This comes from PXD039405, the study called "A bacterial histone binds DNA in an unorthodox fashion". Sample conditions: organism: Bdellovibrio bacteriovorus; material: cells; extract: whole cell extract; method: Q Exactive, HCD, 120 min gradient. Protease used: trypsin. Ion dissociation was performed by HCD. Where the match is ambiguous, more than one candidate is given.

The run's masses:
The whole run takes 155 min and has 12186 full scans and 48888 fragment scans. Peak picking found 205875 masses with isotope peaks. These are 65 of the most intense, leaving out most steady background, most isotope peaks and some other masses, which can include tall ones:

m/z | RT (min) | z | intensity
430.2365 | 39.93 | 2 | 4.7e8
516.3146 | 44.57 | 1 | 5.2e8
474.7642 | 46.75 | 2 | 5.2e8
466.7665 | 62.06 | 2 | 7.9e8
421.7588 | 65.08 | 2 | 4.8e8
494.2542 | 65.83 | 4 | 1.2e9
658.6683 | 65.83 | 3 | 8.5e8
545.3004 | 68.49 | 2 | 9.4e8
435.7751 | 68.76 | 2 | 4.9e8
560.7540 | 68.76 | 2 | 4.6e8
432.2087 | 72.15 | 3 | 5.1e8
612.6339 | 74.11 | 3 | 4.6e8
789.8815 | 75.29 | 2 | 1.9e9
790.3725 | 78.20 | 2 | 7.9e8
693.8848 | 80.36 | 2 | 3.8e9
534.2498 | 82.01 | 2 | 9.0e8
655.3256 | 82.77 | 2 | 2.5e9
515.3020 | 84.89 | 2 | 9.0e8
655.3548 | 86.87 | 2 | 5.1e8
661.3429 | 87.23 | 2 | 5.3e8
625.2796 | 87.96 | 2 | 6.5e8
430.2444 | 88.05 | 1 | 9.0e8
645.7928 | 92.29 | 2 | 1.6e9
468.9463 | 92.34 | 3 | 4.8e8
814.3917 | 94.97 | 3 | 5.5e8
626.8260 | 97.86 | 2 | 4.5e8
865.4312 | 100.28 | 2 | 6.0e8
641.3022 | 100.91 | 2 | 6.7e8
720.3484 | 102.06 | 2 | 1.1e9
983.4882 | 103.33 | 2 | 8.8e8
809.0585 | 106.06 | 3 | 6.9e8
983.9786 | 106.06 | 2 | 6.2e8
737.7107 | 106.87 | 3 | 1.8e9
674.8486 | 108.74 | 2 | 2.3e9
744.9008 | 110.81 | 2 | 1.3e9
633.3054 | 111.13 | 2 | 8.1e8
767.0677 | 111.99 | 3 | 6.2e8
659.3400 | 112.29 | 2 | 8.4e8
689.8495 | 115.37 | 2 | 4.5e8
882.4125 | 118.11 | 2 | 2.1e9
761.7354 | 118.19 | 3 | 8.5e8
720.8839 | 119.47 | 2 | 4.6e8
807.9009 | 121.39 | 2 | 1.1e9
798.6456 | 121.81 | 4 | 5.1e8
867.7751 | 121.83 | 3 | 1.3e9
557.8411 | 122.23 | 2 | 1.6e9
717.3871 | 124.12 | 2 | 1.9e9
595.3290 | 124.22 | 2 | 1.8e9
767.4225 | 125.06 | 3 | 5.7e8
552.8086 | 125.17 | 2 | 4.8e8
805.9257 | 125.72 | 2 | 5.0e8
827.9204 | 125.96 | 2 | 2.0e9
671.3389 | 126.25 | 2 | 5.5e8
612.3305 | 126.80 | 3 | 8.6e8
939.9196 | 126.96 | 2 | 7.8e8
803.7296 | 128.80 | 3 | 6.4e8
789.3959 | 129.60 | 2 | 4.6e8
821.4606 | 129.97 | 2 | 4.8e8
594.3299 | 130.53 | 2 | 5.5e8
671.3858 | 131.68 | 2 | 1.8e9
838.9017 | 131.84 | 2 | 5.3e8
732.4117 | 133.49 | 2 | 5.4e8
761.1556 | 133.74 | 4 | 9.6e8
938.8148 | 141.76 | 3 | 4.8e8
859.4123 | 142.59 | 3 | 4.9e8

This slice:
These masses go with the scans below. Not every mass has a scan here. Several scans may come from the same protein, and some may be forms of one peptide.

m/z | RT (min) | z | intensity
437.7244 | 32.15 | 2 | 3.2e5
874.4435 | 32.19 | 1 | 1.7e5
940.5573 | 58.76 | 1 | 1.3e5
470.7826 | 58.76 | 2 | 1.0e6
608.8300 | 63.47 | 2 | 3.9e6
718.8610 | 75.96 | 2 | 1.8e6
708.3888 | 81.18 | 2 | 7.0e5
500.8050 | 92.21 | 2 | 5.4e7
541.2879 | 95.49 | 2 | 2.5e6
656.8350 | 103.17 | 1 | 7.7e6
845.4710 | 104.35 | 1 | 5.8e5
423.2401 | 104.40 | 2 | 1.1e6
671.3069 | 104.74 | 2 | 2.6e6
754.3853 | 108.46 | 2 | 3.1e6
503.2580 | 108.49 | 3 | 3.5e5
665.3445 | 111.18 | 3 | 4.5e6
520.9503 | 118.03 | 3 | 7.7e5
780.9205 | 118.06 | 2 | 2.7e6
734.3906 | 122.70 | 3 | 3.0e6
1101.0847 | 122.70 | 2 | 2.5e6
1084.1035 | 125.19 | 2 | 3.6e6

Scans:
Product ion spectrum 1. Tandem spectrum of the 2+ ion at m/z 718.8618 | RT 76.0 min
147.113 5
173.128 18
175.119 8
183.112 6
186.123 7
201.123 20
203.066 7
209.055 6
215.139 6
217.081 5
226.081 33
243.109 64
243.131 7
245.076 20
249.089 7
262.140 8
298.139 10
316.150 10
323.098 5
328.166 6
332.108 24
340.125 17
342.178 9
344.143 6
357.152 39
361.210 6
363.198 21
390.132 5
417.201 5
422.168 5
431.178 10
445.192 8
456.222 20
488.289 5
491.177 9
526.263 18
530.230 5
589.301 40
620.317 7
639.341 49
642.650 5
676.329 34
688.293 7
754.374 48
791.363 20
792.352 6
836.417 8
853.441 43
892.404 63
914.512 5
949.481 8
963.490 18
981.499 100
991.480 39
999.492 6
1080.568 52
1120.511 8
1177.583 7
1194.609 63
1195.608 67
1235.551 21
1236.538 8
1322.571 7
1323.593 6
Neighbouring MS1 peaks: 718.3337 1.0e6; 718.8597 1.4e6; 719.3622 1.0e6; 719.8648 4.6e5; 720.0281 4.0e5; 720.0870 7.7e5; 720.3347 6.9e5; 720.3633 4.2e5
Fragment ions:
175.119: y(1)
363.198: y(3)
526.263: y(4)
639.341: y(5)
754.374: y(6)
853.441: y(7)
981.499: y(8)
1080.568: y(9)
1194.609: y(10)
243.109: b(2)
357.152: b(3)
456.222: b(4)
836.417: y(7)-NH3
963.490: y(8)-H2O
1177.583: y(10)-NH3
589.301: y(10)-NH3++
226.081: b(2)-NH3
340.125: b(3)-NH3
342.178: int(QNV)
1195.608: y(10) 13C
Suggested sequence: NQNVQVDLYTSR
How sure: confident
Close rivals: none
Protein: Putative lipoprotein (Bd0296, Q6MR05)
Probable co-eluting peptide: LSDEVTDSPMVDK (2+), giving y(1) 147.113, b(2) 201.123, y(2) 262.140, b(3) 316.150, y(3) 361.210, b(4) 445.192, y(6) 676.329, y(7) 791.363, y(8) 892.404, y(9) 991.480, y(10) 1120.511, y(11) 1235.551, y(12) 1322.571

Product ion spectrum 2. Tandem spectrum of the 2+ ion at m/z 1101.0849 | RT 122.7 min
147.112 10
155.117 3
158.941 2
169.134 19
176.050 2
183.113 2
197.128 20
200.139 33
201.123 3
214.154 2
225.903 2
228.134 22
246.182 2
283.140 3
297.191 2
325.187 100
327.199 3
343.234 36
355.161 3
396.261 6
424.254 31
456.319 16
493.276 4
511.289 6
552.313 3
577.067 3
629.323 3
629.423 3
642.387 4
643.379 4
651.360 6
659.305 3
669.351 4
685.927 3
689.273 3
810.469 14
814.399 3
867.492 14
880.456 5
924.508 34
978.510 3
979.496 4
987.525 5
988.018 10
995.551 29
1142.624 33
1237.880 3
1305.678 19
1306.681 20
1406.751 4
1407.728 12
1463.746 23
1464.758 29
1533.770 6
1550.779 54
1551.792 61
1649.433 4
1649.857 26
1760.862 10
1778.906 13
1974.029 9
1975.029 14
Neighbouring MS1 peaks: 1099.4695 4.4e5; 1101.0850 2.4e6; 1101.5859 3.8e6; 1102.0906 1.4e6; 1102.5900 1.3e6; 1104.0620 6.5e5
Fragment ions:
147.112: y(1)
246.182: y(2)
343.234: y(3)
456.319: y(4)
642.387: y(6)
810.469: y(8)
867.492: y(9)
924.508: y(10)
995.551: y(11)
1142.624: y(12)
1305.678: y(13)
1463.746: y(15)
1550.779: y(16)
1649.857: y(17)
1974.029: y(20)
987.525: y(20)++
228.134: b(2)
325.187: b(3)
424.254: b(4)
552.313: b(5)
978.510: y(11)-NH3
1533.770: y(16)-NH3
1760.862: y(18)-NH3
880.456: y(18)-H2O++
200.139: a(2)
297.191: a(3)
396.261: a(4)
169.134: int(PV-CO)
197.128: int(PV)
283.140: int(AGGP)
355.161: int(PAGE)
511.289: int(PVQVS)
988.018: y(20)++ 13C
1306.681: y(13) 13C
1464.758: y(15) 13C
1551.792: y(16) 13C
1975.029: y(20) 13C
Suggested sequence: NIPVQVSGTYFAGGPAGELPVK
How sure: confident
Close rivals: none
Protein: Putative lipoprotein (Bd0296, Q6MR05)

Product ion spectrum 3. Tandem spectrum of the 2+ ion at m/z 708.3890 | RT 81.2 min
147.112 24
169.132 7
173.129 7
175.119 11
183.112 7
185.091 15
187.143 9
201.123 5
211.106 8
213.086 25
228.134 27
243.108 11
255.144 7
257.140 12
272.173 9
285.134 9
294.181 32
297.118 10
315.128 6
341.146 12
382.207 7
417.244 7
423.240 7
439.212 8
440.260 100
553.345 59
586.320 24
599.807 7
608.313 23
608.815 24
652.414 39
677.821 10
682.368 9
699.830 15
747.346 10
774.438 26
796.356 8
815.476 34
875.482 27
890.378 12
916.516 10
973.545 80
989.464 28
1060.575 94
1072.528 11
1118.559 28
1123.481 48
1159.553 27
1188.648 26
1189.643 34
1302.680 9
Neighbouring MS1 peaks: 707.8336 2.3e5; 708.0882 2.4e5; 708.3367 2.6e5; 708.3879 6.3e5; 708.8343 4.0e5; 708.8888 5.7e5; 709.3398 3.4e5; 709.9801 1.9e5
Fragment ions:
175.119: y(1)
272.173: y(2)
440.260: y(4)
553.345: y(5)
652.414: y(6)
815.476: y(7)
916.516: y(8)
973.545: y(9)
1060.575: y(10)
1188.648: y(11)
1302.680: y(12)
228.134: b(2)
255.144: y(2)-NH3
423.240: y(4)-NH3
211.106: b(2)-NH3
243.108: int(NQ)
1189.643: y(11) 13C
Suggested sequence: INQSGTYVLPAPR
How sure: confident
Close rivals: none
Protein: Putative lipoprotein (Bd0296, Q6MR05)

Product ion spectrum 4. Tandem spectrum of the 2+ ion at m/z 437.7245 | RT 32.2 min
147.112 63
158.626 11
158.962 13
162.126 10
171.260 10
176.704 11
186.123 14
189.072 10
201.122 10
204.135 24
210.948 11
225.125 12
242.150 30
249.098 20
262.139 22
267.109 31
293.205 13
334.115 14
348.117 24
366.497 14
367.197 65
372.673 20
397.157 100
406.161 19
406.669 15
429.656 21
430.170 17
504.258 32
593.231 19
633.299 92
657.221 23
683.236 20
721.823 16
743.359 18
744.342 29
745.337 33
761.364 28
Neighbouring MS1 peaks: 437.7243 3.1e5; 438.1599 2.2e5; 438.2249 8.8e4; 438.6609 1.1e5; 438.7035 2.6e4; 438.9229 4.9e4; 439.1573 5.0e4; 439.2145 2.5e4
Fragment ions:
147.112: y(1)
204.135: y(2)
367.197: y(3)
504.258: y(4)
633.299: y(5)
761.364: y(6)
242.150: b(2)
186.123: y(2)-H2O
743.359: y(6)-H2O
744.342: y(6)-NH3
372.673: y(6)-NH3++
225.125: b(2)-NH3
249.098: int(EH-H2O)
267.109: int(EH)
430.170: int(EHY)
Suggested sequence: LQEHYGK
How sure: confident
Close rivals: none
Protein: Putative lipoprotein (Bd0296, Q6MR05)

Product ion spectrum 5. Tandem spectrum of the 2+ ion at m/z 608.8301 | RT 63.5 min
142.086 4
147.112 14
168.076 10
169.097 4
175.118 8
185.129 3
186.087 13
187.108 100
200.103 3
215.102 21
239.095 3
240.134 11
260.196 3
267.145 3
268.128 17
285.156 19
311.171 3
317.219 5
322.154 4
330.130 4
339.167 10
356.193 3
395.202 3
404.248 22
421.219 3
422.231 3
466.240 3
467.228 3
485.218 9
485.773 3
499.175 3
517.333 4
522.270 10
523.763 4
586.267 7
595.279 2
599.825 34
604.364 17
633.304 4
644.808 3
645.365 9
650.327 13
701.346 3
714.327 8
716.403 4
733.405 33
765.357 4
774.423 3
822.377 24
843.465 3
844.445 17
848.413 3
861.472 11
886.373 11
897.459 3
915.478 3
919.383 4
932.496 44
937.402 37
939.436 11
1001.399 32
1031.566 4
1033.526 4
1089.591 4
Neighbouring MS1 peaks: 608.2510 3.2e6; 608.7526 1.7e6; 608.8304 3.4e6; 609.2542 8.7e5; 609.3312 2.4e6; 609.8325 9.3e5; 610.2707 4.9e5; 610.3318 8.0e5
Fragment ions:
147.112: y(1)
260.196: y(2)
317.219: y(3)
404.248: y(4)
517.333: y(5)
604.364: y(6)
733.405: y(7)
861.472: y(8)
932.496: y(9)
1031.566: y(10)
186.087: b(2)
285.156: b(3)
356.193: b(4)
843.465: y(8)-H2O
844.445: y(8)-NH3
422.231: y(8)-H2O++
915.478: y(9)-NH3
168.076: b(2)-H2O
267.145: b(3)-H2O
268.128: b(3)-NH3
339.167: b(4)-NH3
466.240: b(5)-H2O
467.228: b(5)-NH3
595.279: b(6)-H2O
939.436: b(10)-H2O
599.825: precursor-H2O++
200.103: int(AQ)
Suggested sequence: QGVAQESISGIK
How sure: confident
Close rivals: none
Protein: Putative lipoprotein (Bd0296, Q6MR05)
Probable co-eluting peptide: DVDGDQTYM(ox)R (2+), giving y(1) 175.118, b(2) 215.102, y(2) 322.154, b(3) 330.130, y(3) 485.218, y(4) 586.267, y(7) 886.373, y(8) 1001.399

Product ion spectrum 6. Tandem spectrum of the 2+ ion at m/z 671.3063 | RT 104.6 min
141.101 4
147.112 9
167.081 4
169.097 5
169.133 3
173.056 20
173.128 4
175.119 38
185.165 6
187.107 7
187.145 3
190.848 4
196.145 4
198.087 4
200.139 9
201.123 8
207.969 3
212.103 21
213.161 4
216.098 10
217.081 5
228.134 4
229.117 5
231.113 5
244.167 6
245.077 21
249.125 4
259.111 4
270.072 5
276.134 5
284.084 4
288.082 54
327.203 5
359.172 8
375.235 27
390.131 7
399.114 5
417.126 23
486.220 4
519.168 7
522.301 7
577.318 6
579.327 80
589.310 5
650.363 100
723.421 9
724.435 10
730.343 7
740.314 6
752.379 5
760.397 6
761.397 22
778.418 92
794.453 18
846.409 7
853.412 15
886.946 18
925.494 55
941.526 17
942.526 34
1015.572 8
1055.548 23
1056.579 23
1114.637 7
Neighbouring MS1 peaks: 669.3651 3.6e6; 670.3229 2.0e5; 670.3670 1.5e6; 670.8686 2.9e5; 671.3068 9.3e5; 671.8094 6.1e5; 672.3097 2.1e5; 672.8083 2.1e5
Fragment ions:
175.119: y(1)
375.235: y(3)
522.301: y(4)
579.327: y(5)
650.363: y(6)
778.418: y(7)
925.494: y(8)
173.056: b(2)
288.082: b(3)
417.126: b(4)
761.397: y(7)-NH3
270.072: b(3)-H2O
399.114: b(4)-H2O
173.128: int(TV-CO)
201.123: int(TV)
217.081: int(DE-CO)
231.113: int(FT-H2O)
245.077: int(DE)
249.125: int(FT)
276.134: int(FQ)
Suggested sequence: DGDEFQAGFTVR
How sure: confident
Close rivals: none
Protein: Putative lipoprotein (Bd0296, Q6MR05)

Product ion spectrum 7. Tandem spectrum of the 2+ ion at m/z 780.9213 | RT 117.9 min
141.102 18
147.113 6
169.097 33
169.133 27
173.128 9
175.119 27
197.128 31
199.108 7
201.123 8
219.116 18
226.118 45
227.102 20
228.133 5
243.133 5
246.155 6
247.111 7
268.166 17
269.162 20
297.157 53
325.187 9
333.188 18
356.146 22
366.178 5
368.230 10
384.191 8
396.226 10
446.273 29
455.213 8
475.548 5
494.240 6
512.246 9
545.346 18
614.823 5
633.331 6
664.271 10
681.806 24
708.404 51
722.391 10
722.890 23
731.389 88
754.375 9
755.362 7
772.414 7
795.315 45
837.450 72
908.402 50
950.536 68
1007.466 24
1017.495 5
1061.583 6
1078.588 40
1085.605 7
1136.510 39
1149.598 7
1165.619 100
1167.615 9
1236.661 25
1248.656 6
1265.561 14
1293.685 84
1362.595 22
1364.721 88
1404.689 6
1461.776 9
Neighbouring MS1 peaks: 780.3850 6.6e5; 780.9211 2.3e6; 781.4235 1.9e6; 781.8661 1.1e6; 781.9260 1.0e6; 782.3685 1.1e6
Fragment ions:
175.119: y(1)
246.155: y(2)
333.188: y(3)
446.273: y(4)
545.346: y(5)
708.404: y(6)
837.450: y(7)
950.536: y(8)
1078.588: y(9)
1165.619: y(10)
1236.661: y(11)
1293.685: y(12)
1364.721: y(13)
1461.776: y(14)
731.389: y(14)++
197.128: b(2)
268.166: b(3)
325.187: b(4)
396.226: b(5)
722.391: y(14)-H2O++
169.133: a(2)
368.230: a(5)
772.414: precursor-NH3++
141.102: int(PA-CO)
169.097: int(PA)
226.118: int(PAG)
243.133: int(LE)
297.157: int(PAGA)
384.191: int(PAGAS)
512.246: int(PAGASQ)
Suggested sequence: VPAGASQLEYVLSAR
How sure: confident
Close rivals: none
Protein: Putative lipoprotein (Bd0296, Q6MR05)
Probable co-eluting peptide: SLPEEVLMC(cam)DVDR (2+), giving b(2) 201.123, y(5) 664.271, y(6) 795.315, y(7) 908.402, y(8) 1007.466, y(9) 1136.510, y(11) 1362.595

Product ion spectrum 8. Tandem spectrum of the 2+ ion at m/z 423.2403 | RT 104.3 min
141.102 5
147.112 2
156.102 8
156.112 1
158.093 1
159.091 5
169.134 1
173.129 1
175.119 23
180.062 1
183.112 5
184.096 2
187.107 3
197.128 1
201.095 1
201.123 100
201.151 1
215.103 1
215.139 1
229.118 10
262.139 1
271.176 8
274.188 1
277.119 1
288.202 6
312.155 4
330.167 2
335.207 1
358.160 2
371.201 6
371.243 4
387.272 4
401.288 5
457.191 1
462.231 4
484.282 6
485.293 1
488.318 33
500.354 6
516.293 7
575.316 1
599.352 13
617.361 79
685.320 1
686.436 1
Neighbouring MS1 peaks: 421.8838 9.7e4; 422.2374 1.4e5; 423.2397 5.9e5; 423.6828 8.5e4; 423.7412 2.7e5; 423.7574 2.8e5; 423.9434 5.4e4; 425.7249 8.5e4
Fragment ions:
175.119: y(1)
288.202: y(2)
401.288: y(3)
488.318: y(4)
617.361: y(5)
229.118: b(2)
358.160: b(3)
158.093: y(1)-NH3
271.176: y(2)-NH3
599.352: y(5)-H2O
201.123: a(2)
330.167: a(3)
Suggested sequence: DIESILR
How sure: fairly confident
Close rivals: none
Protein: Putative lipoprotein (Bd0296, Q6MR05)

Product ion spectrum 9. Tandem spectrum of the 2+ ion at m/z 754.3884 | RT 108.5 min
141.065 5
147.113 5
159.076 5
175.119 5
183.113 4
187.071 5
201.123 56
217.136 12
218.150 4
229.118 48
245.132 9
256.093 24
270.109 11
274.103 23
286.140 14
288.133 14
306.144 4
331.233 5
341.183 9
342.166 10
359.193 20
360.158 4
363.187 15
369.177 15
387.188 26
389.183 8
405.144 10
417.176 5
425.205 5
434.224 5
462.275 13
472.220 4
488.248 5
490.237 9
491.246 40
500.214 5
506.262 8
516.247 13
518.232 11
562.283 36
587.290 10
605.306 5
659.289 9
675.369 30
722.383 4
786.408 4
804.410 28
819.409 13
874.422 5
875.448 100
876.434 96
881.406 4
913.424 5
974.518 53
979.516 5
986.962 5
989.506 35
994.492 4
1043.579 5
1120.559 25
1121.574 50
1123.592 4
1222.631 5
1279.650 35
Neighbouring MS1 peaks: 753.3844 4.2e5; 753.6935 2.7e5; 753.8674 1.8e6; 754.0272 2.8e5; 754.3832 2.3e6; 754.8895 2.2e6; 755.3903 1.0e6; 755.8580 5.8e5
Fragment ions:
147.113: y(1)
363.187: y(3)
434.224: y(4)
491.246: y(5)
562.283: y(6)
675.369: y(7)
804.410: y(8)
875.448: y(9)
974.518: y(10)
1121.574: y(11)
1222.631: y(12)
1279.650: y(13)
229.118: b(2)
286.140: b(3)
387.188: b(4)
369.177: b(4)-H2O
516.247: b(5)-H2O
201.123: a(2)
359.193: a(4)
187.071: int(EG)
288.133: int(GTF-H2O)
306.144: int(GTF)
Suggested sequence: VEGTFVAELAGASEK
How sure: confident
Close rivals: none
Protein: Putative lipoprotein (Bd0296, Q6MR05)
Probable co-eluting peptide: GTDIMLGGNADMLAK (2+), giving b(2) 159.076, y(2) 218.150, b(3) 274.103, y(3) 331.233, y(4) 462.275, y(10) 989.506

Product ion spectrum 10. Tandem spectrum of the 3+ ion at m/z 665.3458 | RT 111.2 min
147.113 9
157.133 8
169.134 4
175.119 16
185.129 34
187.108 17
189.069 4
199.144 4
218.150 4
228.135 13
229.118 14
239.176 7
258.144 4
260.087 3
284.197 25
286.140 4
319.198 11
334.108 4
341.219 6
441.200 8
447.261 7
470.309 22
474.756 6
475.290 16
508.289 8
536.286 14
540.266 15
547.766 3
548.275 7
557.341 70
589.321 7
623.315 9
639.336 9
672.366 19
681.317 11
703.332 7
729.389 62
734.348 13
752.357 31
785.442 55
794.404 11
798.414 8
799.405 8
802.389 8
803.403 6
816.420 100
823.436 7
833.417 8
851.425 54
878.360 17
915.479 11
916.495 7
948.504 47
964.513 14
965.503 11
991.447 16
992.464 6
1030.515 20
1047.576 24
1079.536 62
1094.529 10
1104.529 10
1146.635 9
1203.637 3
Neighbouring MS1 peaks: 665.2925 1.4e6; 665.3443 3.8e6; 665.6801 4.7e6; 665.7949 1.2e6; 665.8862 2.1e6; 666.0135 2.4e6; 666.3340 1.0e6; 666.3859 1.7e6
Fragment ions:
175.119: y(1)
470.309: y(4)
557.341: y(5)
672.366: y(6)
729.389: y(7)
816.420: y(8)
1030.515: y(10)
286.140: b(3)
536.286: b(5)
623.315: b(6)
752.357: b(7)
851.425: b(8)
964.513: b(9)
1079.536: b(10)
540.266: b(10)++
734.348: b(7)-H2O
833.417: b(8)-H2O
802.389: b(16)-H2O++
258.144: a(3)
508.289: a(5)
823.436: a(8)
187.108: int(VS)
199.144: int(VV)
229.118: int(EV)
260.087: int(SGD)
Suggested sequence: DGILHSEVIDVSGDSPVVR
How sure: confident
Close rivals: none
Protein: Putative lipoprotein (Bd0296, Q6MR05)
Probable co-eluting peptide: LAVVYPVDEVVK (2+), giving y(1) 147.113, b(2) 185.129, b(3) 284.197, y(5) 589.321, y(7) 785.442, y(8) 948.504, y(9) 1047.576, y(10) 1146.635

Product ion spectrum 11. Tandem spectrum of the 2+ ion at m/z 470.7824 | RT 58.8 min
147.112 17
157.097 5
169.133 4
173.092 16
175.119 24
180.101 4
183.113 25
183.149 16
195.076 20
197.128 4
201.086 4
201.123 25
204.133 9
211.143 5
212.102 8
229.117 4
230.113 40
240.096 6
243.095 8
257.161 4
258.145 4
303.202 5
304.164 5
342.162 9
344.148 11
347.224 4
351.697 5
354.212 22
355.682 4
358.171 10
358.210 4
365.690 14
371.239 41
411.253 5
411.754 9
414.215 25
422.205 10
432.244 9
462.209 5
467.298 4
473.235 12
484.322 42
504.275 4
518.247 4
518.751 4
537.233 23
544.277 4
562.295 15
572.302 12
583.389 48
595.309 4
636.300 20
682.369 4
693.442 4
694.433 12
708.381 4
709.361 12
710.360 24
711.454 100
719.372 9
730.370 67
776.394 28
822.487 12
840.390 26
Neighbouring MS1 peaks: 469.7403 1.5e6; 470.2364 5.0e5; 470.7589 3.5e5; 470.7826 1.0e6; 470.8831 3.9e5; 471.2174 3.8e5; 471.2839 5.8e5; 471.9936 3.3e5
Fragment ions:
175.119: y(1)
371.239: y(3)
484.322: y(4)
583.389: y(5)
711.454: y(6)
230.113: b(2)
358.171: b(3)
257.161: y(2)-NH3
354.212: y(3)-NH3
467.298: y(4)-NH3
822.487: y(7)-NH3
212.102: b(2)-H2O
Suggested sequence: TQQVLPVR
How sure: confident
Close rivals: none
Protein: Putative lipoprotein (Bd0296, Q6MR05)

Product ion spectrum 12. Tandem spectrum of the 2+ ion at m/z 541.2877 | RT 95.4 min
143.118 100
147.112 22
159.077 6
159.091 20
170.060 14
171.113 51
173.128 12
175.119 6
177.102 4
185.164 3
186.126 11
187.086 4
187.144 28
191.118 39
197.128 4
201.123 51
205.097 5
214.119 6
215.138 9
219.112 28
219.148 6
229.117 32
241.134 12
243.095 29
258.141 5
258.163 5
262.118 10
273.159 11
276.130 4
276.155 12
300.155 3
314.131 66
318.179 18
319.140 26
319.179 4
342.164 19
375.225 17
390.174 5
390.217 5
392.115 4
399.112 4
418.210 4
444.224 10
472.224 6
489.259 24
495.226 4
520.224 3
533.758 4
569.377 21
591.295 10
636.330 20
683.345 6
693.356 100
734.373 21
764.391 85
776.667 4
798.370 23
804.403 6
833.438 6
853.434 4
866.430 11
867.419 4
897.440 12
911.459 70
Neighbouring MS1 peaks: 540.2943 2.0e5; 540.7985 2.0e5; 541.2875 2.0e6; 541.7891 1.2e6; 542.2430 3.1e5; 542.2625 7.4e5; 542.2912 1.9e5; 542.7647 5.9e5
Fragment ions:
147.112: y(1)
276.155: y(2)
375.225: y(3)
489.259: y(4)
636.330: y(5)
693.356: y(6)
764.391: y(7)
911.459: y(8)
171.113: b(2)
318.179: b(3)
258.141: y(2)-H2O
143.118: a(2)
177.102: int(GF-CO)
191.118: int(FA-CO)
201.123: int(VE-CO)
205.097: int(GF)
214.119: int(NV)
219.112: int(FA)
229.117: int(VE)
262.118: int(FN)
319.140: int(GFN)
390.174: int(AGFN)
418.210: int(GFNV)
Suggested sequence: AVFAGFNVEK
How sure: confident
Close rivals: none
Protein: Putative lipoprotein (Bd0296, Q6MR05)

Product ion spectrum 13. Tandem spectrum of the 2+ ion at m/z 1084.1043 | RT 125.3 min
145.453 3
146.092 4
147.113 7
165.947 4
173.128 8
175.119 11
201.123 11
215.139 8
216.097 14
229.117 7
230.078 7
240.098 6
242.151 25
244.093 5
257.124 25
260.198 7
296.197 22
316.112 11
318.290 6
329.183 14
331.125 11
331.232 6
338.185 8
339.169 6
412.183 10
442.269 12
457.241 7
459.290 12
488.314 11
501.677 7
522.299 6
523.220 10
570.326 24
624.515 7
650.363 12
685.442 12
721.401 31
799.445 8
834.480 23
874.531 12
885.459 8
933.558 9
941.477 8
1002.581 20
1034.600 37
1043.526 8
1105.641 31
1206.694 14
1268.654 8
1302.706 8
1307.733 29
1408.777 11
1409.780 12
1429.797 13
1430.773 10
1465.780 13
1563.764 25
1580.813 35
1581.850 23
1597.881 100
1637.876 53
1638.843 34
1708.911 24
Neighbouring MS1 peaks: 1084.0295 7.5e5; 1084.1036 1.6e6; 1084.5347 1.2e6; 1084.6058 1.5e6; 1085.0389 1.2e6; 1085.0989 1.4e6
Fragment ions:
147.113: y(1)
260.198: y(2)
488.314: y(4)
874.531: y(8)
1002.581: y(9)
1429.797: y(14)
1597.881: y(16)
799.445: y(16)++
201.123: b(2)
442.269: b(4)
570.326: b(5)
1580.813: b(16)
1708.911: y(17)-NH3
296.197: b(3)-H2O
650.363: b(6)-NH3
721.401: b(7)-NH3
173.128: a(2)
244.093: int(GAD)
329.183: int(SLQ)
412.183: int(PAGAD)
457.241: int(SLQQ)
Suggested sequence: LSLQQPAGADLAQSSLVVELK
How sure: confident
Close rivals: none
Protein: Putative lipoprotein (Bd0296, Q6MR05)

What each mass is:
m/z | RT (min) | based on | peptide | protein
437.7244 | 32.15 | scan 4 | LQEHYGK | Putative lipoprotein (Q6MR05)
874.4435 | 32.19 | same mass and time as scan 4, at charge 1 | LQEHYGK | Putative lipoprotein (Q6MR05)
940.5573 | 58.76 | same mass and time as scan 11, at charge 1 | TQQVLPVR | Putative lipoprotein (Q6MR05)
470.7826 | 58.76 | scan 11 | TQQVLPVR | Putative lipoprotein (Q6MR05)
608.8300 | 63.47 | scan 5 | QGVAQESISGIK | Putative lipoprotein (Q6MR05)
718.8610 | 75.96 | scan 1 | NQNVQVDLYTSR | Putative lipoprotein (Q6MR05)
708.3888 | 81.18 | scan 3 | INQSGTYVLPAPR | Putative lipoprotein (Q6MR05)
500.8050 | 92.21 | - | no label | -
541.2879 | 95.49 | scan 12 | AVFAGFNVEK | Putative lipoprotein (Q6MR05)
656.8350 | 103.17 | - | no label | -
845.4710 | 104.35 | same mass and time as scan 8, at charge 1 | DIESILR | Putative lipoprotein (Q6MR05)
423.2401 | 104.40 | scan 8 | DIESILR | Putative lipoprotein (Q6MR05)
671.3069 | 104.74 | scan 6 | DGDEFQAGFTVR | Putative lipoprotein (Q6MR05)
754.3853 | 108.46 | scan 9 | VEGTFVAELAGASEK | Putative lipoprotein (Q6MR05)
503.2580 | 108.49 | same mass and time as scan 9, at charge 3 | VEGTFVAELAGASEK | Putative lipoprotein (Q6MR05)
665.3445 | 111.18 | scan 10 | DGILHSEVIDVSGDSPVVR | Putative lipoprotein (Q6MR05)
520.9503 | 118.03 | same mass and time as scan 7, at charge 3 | VPAGASQLEYVLSAR | Putative lipoprotein (Q6MR05)
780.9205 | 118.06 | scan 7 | VPAGASQLEYVLSAR | Putative lipoprotein (Q6MR05)
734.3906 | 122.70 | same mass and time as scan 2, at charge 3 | NIPVQVSGTYFAGGPAGELPVK | Putative lipoprotein (Q6MR05)
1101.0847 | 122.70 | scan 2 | NIPVQVSGTYFAGGPAGELPVK | Putative lipoprotein (Q6MR05)
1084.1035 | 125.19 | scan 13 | LSLQQPAGADLAQSSLVVELK | Putative lipoprotein (Q6MR05)

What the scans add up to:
- Scans 1, 2, 3, 4, 5, 6, 7, 8, 9, 10, 11, 12 and 13: 13 peptides of Putative lipoprotein (Bd0296, Q6MR05). These scans cover residues 708-729, 785-796, 863-874, 998-1016, 1242-1253, 1296-1310, 1323-1330, 1348-1368, 1542-1548, 1628-1634, 1637-1651, 1698-1707 and 1789-1801 of its 1822 residues.